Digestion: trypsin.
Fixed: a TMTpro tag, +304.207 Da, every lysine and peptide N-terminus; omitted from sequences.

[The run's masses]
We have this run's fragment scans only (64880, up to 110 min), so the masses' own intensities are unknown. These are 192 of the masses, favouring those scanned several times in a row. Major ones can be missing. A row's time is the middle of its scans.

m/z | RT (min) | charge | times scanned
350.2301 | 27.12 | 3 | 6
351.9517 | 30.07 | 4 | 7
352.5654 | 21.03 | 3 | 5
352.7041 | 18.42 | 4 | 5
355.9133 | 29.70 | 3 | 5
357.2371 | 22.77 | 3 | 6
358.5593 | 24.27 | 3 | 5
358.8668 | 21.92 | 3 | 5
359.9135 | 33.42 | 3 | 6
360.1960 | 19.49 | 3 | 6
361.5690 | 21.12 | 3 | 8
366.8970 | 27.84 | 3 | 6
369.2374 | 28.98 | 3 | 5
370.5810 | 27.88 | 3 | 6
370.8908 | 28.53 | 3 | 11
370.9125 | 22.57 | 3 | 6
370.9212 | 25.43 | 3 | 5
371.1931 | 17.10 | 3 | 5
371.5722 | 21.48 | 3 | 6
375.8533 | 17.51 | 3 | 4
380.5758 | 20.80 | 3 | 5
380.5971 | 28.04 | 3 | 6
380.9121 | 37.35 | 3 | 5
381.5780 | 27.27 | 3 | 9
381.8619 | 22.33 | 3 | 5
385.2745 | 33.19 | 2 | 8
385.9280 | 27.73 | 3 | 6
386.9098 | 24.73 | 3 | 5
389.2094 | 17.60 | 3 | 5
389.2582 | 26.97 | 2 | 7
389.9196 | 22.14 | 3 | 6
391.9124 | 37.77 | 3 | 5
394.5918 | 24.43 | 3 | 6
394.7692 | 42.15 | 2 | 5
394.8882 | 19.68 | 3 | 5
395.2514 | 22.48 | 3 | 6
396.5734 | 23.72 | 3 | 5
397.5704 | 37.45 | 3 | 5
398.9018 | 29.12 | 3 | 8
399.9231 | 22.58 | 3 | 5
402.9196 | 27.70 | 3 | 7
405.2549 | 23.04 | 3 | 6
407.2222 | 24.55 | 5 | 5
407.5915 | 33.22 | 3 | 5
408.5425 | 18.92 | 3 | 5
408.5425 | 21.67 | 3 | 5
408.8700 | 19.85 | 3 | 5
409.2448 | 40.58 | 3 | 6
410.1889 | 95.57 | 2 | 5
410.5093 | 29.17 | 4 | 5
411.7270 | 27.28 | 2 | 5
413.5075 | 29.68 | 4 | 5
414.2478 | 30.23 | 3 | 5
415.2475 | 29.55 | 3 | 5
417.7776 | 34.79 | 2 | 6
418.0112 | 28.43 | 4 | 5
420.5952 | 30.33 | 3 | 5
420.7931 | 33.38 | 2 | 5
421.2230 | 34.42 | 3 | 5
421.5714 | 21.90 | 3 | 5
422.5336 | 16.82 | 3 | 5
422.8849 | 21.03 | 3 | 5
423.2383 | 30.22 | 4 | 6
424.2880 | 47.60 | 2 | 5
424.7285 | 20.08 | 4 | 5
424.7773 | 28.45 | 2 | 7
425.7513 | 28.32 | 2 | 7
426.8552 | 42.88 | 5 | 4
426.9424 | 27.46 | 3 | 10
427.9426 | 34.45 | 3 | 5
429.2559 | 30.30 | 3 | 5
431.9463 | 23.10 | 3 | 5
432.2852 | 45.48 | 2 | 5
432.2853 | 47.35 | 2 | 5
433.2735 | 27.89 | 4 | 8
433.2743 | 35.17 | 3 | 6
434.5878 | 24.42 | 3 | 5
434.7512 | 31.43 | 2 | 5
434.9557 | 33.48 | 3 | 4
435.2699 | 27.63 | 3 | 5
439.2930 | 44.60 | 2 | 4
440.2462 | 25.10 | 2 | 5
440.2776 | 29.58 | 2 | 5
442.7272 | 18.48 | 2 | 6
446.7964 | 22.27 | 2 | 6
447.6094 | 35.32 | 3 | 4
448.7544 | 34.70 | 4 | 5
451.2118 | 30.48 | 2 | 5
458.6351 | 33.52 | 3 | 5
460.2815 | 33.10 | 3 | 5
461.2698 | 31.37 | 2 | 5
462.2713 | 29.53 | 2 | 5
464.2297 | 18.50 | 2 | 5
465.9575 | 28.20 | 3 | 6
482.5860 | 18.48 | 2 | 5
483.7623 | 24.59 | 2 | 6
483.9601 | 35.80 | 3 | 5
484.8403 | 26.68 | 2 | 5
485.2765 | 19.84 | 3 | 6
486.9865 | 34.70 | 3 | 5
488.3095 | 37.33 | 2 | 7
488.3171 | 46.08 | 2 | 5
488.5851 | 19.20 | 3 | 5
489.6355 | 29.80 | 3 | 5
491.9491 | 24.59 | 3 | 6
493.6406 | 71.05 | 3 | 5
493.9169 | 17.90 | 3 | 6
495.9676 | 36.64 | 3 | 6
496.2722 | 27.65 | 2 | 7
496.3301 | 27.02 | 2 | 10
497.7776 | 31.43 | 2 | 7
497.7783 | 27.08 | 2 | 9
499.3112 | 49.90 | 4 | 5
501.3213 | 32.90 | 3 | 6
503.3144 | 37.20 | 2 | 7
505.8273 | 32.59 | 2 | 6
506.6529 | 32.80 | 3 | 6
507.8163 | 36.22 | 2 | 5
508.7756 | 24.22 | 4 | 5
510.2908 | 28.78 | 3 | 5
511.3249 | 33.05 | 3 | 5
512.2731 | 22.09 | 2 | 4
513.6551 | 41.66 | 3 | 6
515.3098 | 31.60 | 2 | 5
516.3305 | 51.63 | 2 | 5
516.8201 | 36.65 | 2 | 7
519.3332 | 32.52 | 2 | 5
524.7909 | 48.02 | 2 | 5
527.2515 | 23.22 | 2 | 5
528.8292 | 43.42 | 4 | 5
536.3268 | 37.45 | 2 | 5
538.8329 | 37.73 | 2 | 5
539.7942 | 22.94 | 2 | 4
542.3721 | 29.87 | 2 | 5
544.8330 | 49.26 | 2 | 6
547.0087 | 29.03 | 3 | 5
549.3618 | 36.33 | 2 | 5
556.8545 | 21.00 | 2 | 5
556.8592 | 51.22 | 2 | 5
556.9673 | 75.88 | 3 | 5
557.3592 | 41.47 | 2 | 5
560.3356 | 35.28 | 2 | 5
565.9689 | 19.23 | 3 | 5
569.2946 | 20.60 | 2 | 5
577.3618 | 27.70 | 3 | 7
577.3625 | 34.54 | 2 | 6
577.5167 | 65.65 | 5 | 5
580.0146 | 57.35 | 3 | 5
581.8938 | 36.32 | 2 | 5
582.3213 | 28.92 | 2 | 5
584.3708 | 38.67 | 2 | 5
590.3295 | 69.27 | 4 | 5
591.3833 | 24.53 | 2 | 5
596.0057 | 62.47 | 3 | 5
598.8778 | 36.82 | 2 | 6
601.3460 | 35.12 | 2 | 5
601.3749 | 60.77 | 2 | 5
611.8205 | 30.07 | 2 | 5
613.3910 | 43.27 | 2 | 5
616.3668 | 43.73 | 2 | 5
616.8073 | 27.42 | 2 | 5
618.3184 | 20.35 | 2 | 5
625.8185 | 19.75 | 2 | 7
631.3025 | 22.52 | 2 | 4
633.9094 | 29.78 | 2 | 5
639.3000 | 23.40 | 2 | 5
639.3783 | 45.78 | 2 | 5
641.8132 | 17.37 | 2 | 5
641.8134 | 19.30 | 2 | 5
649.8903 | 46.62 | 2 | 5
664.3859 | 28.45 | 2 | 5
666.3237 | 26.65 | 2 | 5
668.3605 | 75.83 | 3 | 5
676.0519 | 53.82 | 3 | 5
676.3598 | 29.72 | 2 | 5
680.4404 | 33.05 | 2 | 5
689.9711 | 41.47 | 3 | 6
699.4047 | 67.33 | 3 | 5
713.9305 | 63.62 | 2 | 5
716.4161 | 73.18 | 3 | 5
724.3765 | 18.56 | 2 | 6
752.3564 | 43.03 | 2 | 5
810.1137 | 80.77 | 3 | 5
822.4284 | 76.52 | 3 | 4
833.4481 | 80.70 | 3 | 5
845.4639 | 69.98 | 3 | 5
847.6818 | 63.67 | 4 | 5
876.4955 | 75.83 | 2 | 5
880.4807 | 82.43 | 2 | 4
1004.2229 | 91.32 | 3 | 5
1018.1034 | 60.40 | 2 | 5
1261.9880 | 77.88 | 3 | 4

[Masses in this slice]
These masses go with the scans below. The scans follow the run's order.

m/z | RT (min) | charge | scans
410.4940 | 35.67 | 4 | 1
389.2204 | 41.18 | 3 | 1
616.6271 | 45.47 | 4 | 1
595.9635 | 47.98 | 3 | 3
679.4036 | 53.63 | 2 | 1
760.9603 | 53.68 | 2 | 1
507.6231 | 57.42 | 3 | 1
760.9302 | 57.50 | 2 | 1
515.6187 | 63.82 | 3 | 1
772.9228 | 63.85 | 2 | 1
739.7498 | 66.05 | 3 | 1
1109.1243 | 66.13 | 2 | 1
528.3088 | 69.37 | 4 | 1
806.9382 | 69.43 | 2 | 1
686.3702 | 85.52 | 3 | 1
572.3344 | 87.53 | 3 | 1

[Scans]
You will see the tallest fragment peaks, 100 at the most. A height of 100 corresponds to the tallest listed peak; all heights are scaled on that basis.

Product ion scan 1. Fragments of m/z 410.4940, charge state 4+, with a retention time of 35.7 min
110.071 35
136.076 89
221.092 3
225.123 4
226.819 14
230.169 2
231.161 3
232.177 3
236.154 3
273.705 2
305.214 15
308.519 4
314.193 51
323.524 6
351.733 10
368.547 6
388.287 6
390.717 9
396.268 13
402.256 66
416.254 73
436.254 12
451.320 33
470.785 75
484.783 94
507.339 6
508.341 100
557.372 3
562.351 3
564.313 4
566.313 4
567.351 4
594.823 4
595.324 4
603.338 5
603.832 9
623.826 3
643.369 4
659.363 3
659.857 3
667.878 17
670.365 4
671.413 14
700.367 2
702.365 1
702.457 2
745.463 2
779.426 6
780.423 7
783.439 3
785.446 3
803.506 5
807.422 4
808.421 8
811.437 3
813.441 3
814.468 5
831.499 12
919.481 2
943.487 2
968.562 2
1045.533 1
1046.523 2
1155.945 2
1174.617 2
ID: RLQEHYGK
P(correct): 0.99
Fragment assignments:
110.071: Imm-H
136.076: Imm-Y
221.092: int(YG)
231.161: b1++
305.214: cleaved tag
323.524: b5+++
351.733: b3++
416.254: b4++
451.320: y1+
484.783: b5++
508.341: y2+
557.372: b2-NH3+
566.313: b6++
594.823: b7++
595.324: b7++ isotope
702.457: b3+
803.506: a4+
814.468: b4-NH3+
831.499: b4+
968.562: b5+

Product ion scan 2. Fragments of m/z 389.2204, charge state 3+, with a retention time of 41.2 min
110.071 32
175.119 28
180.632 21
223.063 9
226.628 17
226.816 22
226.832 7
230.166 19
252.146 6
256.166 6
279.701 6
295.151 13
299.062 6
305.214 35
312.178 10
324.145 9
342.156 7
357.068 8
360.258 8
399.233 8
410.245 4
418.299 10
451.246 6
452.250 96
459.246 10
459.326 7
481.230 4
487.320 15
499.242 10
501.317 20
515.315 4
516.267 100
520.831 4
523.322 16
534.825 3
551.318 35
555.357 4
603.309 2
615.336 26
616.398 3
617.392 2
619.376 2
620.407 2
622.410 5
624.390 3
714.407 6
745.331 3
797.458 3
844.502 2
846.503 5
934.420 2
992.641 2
ID: M[Oxidation]VVGFHR
P(correct): 0.99
Fragment assignments:
110.071: Imm-H
175.119: y1+
256.166: int(VVG)
295.151: y2-NH3+
305.214: cleaved tag
312.178: y2+
342.156: int(GFH)
452.250: b1+
459.246: y3+
487.320: b2-CH4SO+
499.242: y4-NH3+
516.267: y4+
523.322: a2+
551.318: b2+
615.336: y5+
714.407: y6+

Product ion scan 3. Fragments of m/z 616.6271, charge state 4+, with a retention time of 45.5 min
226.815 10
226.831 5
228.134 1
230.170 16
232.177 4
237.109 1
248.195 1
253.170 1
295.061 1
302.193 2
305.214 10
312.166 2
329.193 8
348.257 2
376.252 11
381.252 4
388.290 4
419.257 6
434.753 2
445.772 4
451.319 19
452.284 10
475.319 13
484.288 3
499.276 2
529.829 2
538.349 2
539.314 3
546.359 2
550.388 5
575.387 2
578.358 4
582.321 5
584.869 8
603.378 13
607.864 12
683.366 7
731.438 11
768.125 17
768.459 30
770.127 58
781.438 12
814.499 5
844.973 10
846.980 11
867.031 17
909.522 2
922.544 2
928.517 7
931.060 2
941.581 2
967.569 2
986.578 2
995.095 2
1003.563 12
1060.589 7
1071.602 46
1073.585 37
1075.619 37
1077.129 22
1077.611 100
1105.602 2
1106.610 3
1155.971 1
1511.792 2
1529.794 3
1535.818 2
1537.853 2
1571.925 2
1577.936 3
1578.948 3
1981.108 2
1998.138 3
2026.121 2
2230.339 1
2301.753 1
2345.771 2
ID: AVQQPIKAEEKPGR
P(correct): 0.99
Fragment assignments:
305.214: cleaved tag
312.166: y3-NH3+
329.193: y3+
348.257: a1+
376.252: b1+
381.252: y4++
445.772: y5++
475.319: b2+
575.387: a3+
578.358: y10+++
603.378: b3+
731.438: b4+
867.031: y10++
922.544: y11-NH3++
931.060: y11++
941.581: b6+
986.578: y12-NH3++
995.095: y12++
1073.585: y7-NH3+

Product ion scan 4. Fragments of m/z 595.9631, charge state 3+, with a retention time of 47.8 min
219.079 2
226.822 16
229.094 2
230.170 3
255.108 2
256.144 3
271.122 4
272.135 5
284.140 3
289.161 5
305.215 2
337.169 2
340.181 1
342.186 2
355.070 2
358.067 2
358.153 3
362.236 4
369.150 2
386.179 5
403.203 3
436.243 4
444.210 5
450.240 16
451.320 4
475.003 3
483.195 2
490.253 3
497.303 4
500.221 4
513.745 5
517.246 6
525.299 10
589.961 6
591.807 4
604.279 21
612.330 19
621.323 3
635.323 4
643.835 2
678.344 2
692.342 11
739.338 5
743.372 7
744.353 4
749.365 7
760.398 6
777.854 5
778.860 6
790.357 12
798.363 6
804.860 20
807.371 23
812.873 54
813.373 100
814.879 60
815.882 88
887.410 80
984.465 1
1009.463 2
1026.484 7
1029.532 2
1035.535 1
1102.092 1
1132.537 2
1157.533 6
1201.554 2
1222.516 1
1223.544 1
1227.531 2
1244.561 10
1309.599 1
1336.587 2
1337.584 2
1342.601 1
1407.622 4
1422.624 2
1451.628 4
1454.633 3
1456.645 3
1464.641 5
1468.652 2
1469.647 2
ID: GYSMRPWSNNNR
P(correct): 0.99
Fragment assignments:
272.135: y2-NH3+
289.161: y2+
305.215: cleaved tag
362.236: b1+
386.179: y3-NH3+
403.203: y3+
444.210: y7++
450.240: b5++
490.253: b6-NH3++
497.303: a2+
500.221: y4-NH3+
513.745: y8-NH3++
517.246: y4+
525.299: b2+
589.961: p-H2O+++
591.807: b7++
604.279: y5+
612.330: b3+
635.323: b8++
692.342: b9++
743.372: b4+
749.365: b10++
790.357: y6+
887.410: y7+
1026.484: y8-NH3+
1157.533: y9-NH3+
1244.561: y10-NH3+
1407.622: y11-NH3+

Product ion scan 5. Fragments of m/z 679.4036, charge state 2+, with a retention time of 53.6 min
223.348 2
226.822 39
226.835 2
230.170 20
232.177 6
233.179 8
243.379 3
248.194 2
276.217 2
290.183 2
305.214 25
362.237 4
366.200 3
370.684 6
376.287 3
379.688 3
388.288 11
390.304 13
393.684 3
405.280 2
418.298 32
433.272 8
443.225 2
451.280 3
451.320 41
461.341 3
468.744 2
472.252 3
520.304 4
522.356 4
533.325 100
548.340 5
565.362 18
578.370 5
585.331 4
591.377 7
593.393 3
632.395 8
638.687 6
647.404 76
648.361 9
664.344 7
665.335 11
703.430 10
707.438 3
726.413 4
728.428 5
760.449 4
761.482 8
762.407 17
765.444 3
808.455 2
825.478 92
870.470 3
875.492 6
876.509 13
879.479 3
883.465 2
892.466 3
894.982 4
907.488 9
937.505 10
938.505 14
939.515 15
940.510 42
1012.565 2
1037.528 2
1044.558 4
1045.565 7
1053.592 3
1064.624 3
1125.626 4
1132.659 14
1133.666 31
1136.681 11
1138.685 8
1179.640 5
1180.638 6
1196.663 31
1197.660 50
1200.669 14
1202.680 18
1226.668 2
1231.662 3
ID: LDVAGM[Oxidation]K
P(correct): 0.99
Fragment assignments:
305.214: cleaved tag
390.304: a1+
418.298: b1+
451.320: y1+
533.325: b2+
591.377: y3-CH4SO+
632.395: b3+
647.404: p-CH4SO++
703.430: b4+
726.413: y4+
760.449: b5+
761.482: y5-CH4SO+
808.455: y5-NH3+
825.478: y5+
876.509: y6-CH4SO+
907.488: b6+
940.510: y6+

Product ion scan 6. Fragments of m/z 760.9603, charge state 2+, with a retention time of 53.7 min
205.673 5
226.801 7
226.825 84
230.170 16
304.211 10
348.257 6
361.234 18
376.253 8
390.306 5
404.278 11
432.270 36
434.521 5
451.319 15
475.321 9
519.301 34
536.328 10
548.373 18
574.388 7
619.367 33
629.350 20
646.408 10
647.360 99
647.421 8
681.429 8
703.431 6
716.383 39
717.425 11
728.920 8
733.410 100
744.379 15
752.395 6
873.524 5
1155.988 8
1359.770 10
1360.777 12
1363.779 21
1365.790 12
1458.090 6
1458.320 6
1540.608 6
ID: AVVEHMVK
P(correct): 0.90
Fragment assignments:
348.257: a1+
376.253: b1+
451.319: y1+
475.321: b2+
574.388: b3+
681.429: y3+
703.431: b4+

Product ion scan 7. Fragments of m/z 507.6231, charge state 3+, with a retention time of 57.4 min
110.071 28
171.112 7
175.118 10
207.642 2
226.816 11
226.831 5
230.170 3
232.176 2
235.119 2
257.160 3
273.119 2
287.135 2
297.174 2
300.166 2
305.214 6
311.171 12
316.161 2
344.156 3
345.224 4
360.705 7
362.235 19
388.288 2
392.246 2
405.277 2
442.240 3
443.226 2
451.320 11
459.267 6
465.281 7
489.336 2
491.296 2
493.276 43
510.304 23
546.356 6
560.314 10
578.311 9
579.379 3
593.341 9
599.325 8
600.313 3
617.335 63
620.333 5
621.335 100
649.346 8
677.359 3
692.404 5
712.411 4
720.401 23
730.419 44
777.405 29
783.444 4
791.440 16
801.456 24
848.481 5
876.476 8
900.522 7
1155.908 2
ID: GMQVALGTNAVR
P(correct): 0.99
Fragment assignments:
171.112: int(VA)
175.118: y1+
257.160: y2-NH3+
273.119: int(GTN)
287.135: int(TNA)
300.166: y6-H2O++
305.214: cleaved tag
344.156: int(GTNA)
345.224: y3+
362.235: b1+
442.240: y4-NH3+
459.267: y4+
465.281: a2+
493.276: b2+
560.314: y5+
593.341: a3+
599.325: y6-H2O+
600.313: y6-NH3+
617.335: y6+
621.335: b3+
692.404: a4+
712.411: y7-H2O+
720.401: b4+
730.419: y7+
783.444: y8-H2O+
791.440: b5+
801.456: y8+
900.522: y9+

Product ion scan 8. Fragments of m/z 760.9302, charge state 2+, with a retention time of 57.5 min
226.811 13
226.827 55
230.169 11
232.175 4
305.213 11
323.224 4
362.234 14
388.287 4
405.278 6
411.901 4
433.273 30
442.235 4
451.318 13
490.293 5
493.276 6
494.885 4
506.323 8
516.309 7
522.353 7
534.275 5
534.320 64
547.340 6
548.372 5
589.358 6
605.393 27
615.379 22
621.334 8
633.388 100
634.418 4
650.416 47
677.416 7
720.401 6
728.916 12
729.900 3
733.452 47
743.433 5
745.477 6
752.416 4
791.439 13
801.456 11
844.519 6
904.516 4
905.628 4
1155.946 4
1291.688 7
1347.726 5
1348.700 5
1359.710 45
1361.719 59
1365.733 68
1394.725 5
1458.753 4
Same neutral mass as scan 7, at another charge and at about the same time. Recurring here: that scan's b1+, b2+, b3+, b4+, b5+ and y8+.
ID: GMQVALGTNAVR
P(correct): 0.90
Fragment assignments:
305.213: cleaved tag
362.234: b1+
493.276: b2+
621.334: b3+
720.401: b4+
752.416: p-NH3++
791.439: b5+
801.456: y8+
904.516: b6+

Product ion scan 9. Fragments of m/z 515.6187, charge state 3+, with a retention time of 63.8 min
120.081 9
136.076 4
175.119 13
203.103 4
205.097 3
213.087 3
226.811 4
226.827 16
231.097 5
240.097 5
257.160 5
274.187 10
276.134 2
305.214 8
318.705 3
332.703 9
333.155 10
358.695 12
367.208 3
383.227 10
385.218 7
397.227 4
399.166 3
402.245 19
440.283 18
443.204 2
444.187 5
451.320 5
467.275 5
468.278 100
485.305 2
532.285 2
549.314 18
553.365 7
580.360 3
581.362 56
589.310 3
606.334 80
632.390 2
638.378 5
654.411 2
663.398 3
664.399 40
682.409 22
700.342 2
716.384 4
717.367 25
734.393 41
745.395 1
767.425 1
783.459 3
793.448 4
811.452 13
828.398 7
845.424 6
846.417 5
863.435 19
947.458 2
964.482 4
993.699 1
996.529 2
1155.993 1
ID: YLTEQGFQVR
P(correct): 0.99
Fragment assignments:
120.081: Imm-F
136.076: Imm-Y
175.119: y1+
203.103: int(TE-CO)
205.097: int(GF)
213.087: int(TE-H2O)
231.097: int(TE)
257.160: y2-NH3+
274.187: y2+
276.134: int(FQ)
305.214: cleaved tag
333.155: int(QGF)
385.218: y3-NH3+
402.245: y3+
440.283: a1+
468.278: b1+
532.285: y4-NH3+
549.314: y4+
553.365: a2+
581.362: b2+
589.310: y5-NH3+
606.334: y5+
654.411: a3+
664.399: b3-H2O+
682.409: b3+
717.367: y6-NH3+
734.393: y6+
783.459: a4+
811.452: b4+
845.424: y7-H2O+
863.435: y7+
947.458: y8-NH3+
964.482: y8+
996.529: b6+

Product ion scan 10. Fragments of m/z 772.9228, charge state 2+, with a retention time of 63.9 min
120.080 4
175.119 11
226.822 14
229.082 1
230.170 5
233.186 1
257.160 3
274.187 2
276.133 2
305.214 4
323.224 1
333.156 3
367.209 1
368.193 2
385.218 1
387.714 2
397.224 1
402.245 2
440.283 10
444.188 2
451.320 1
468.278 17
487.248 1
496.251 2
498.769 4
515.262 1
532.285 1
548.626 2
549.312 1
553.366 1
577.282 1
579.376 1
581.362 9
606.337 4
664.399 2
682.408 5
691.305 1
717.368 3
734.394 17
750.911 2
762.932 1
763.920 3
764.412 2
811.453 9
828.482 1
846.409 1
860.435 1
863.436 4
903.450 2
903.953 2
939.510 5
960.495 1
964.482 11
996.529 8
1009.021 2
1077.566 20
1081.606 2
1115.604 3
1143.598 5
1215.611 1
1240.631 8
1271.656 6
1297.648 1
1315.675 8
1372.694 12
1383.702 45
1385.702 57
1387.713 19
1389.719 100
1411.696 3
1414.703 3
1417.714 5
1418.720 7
The same neutral mass as scan 9, in a different charge state and at about the same time. The peaks in common include scan 9's y1+, y2+, y3+, y4+, y5+, y6+, y7+ and y8+.
ID: YLTEQGFQVR
P(correct): 0.99
Fragment assignments:
120.080: Imm-F
175.119: y1+
257.160: y2-NH3+
274.187: y2+
305.214: cleaved tag
333.156: int(QGF)
385.218: y3-NH3+
402.245: y3+
440.283: a1+
468.278: b1+
532.285: y4-NH3+
549.312: y4+
553.366: a2+
581.362: b2+
606.337: y5+
664.399: b3-H2O+
682.408: b3+
717.368: y6-NH3+
734.394: y6+
763.920: p-H2O++
764.412: p-NH3++
811.453: b4+
846.409: y7-NH3+
863.436: y7+
939.510: b5+
964.482: y8+
996.529: b6+
1077.566: y9+
1115.604: a7+
1143.598: b7+
1271.656: b8+

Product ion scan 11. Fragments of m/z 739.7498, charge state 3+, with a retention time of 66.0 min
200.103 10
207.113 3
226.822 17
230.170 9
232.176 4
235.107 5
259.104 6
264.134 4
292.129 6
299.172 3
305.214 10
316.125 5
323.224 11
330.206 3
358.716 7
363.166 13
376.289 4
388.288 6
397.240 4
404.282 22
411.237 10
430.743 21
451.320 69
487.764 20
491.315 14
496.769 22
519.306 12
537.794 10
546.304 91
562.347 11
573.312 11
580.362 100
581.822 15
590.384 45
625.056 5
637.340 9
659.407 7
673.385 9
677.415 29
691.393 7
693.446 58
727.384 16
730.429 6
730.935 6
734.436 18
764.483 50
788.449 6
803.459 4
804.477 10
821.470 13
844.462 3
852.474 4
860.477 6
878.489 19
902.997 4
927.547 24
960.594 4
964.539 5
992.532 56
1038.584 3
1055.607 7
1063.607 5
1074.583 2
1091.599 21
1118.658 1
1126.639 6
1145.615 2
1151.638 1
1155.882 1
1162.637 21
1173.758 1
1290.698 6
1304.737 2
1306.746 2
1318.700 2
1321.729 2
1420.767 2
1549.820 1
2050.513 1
ID: VSVSGSGNVAQYAIEK
P(correct): 0.99
Fragment assignments:
200.103: int(AQ)
207.113: int(YA-CO)
235.107: int(YA)
259.104: int(SGN)
264.134: int(QY-CO)
292.129: int(QY)
299.172: int(VAQ)
305.214: cleaved tag
316.125: int(GSGN)
363.166: int(AQY)
376.289: a1+
404.282: b1+
451.320: y1+
491.315: b2+
562.347: y2-H2O+
580.362: y2+
590.384: b3+
659.407: b4-H2O+
677.415: b4+
693.446: y3+
734.436: b5+
764.483: y4+
803.459: b6-H2O+
821.470: b6+
860.477: b7-H2O+
878.489: b7+
927.547: y5+
964.539: a8+
992.532: b8+
1038.584: y6-NH3+
1055.607: y6+
1063.607: a9+
1074.583: b9-NH3+
1091.599: b9+
1126.639: y7+
1145.615: b10-NH3+
1162.637: b10+
1290.698: b11+

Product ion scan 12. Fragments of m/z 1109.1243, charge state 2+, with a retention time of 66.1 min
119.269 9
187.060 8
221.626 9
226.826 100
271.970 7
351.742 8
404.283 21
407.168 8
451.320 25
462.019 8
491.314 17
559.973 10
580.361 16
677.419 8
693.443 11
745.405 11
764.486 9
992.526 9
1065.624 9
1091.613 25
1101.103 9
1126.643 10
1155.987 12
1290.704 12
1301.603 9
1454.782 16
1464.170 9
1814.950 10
Same neutral mass as scan 11, in a different charge state and at about the same time. Recurring here: that scan's b8+, b9+, b11+, y1+, y2+, y3+, y4+ and y7+.
ID: VSVSGSGNVAQYAIEK
P(correct): 0.99
Fragment assignments:
404.283: b1+
451.320: y1+
491.314: b2+
580.361: y2+
677.419: b4+
693.443: y3+
764.486: y4+
992.526: b8+
1091.613: b9+
1126.643: y7+
1290.704: b11+

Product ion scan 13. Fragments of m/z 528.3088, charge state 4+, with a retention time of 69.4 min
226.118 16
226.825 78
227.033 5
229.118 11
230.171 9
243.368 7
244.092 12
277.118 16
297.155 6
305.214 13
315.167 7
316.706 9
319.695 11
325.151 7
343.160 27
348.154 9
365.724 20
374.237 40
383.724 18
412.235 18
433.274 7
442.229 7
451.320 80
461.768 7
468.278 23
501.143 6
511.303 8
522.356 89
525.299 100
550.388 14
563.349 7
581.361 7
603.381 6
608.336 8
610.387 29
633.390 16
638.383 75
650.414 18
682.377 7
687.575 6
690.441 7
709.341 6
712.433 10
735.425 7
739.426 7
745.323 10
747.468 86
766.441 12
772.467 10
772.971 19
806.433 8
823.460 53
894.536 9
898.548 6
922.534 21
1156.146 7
ID: YGIQGVVENVPQAK
P(correct): 0.99
Fragment assignments:
226.118: int(PQ)
229.118: int(VE)
244.092: int(EN)
297.155: int(PQA)
305.214: cleaved tag
325.151: int(VEN-H2O)
343.160: int(VEN)
365.724: y4-NH3++
374.237: y4++
442.229: int(VVEN)
451.320: y1+
468.278: b1+
522.356: y2+
525.299: b2+
610.387: a3+
633.390: y3-NH3+
638.383: b3+
650.414: y3+
747.468: y4+
766.441: b4+
806.433: b5-NH3+
823.460: b5+
894.536: a6+
922.534: b6+

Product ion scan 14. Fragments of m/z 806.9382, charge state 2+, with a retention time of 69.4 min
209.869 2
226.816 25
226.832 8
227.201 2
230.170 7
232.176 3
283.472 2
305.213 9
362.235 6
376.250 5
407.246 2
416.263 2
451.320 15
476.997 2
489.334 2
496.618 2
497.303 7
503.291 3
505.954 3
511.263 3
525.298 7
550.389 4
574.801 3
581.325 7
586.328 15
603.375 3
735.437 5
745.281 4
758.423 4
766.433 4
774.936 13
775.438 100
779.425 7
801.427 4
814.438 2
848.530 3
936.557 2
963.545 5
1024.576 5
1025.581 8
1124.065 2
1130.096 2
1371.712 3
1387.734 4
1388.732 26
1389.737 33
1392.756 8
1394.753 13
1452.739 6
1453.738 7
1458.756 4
ID: GYPLLDM[Oxidation]SAGLR
P(correct): 0.90
Fragment assignments:
305.213: cleaved tag
362.235: b1+
416.263: y4+
497.303: a2+
503.291: y5+
525.298: b2+
586.328: y6-CH4SO+
735.437: b4+
774.936: p-CH4SO++
814.438: y8-CH4SO+
848.530: b5+
963.545: b6+
1024.576: y10-CH4SO+

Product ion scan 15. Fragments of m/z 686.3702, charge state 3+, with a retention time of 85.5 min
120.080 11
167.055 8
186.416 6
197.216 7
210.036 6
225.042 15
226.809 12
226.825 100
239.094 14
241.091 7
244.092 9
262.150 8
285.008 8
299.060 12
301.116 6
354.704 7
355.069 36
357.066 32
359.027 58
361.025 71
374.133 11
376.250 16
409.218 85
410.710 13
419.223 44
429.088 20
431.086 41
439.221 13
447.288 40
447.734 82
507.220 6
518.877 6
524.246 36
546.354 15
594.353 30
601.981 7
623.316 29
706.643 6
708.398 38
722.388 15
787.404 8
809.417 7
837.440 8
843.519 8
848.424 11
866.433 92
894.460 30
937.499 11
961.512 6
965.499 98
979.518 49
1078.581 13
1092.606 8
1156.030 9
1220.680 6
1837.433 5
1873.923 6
ID: AAFNEGAILGSVVN[Deamidated]FSR
P(correct): 0.99
Fragment assignments:
120.080: Imm-F
244.092: int(NE)
262.150: y2+
301.116: int(NEG)
376.250: b1+
409.218: y3+
447.288: b2+
507.220: y4-NH3+
524.246: y4+
594.353: b3+
623.316: y5+
708.398: b4+
722.388: y6+
809.417: y7+
837.440: b5+
848.424: y8-H2O+
866.433: y8+
894.460: b6+
937.499: a7+
961.512: y9-H2O+
965.499: b7+
979.518: y9+
1078.581: b8+
1092.606: y10+

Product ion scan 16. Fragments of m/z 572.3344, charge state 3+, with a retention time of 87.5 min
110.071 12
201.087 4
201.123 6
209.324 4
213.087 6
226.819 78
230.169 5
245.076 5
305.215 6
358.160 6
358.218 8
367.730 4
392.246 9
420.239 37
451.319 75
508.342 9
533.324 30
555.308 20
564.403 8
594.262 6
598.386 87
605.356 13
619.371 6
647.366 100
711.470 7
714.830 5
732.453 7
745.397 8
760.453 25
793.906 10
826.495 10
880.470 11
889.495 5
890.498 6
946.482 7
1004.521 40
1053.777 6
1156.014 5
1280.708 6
ID: DLNLEDIFK
P(correct): 0.99
Fragment assignments:
245.076: int(ED)
305.215: cleaved tag
358.160: int(LED)
392.246: a1+
420.239: b1+
451.319: y1+
533.324: b2+
598.386: y2+
619.371: a3+
647.366: b3+
711.470: y3+
732.453: a4+
760.453: b4+
826.495: y4+
889.495: b5+
890.498: b5+ isotope
1004.521: b6+

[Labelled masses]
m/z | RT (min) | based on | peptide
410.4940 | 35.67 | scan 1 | RLQEHYGK
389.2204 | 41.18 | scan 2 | M[Oxidation]VVGFHR
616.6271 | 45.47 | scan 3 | AVQQPIKAEEKPGR
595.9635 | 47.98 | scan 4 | GYSMRPWSNNNR
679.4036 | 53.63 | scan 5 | LDVAGM[Oxidation]K
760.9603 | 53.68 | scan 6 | AVVEHMVK
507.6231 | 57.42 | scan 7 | GMQVALGTNAVR
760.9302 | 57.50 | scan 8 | GMQVALGTNAVR
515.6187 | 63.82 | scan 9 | YLTEQGFQVR
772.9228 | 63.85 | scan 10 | YLTEQGFQVR
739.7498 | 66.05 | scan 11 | VSVSGSGNVAQYAIEK
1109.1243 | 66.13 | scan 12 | VSVSGSGNVAQYAIEK
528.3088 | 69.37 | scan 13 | YGIQGVVENVPQAK
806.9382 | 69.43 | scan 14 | GYPLLDM[Oxidation]SAGLR
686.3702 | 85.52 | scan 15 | AAFNEGAILGSVVN[Deamidated]FSR
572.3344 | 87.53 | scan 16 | DLNLEDIFK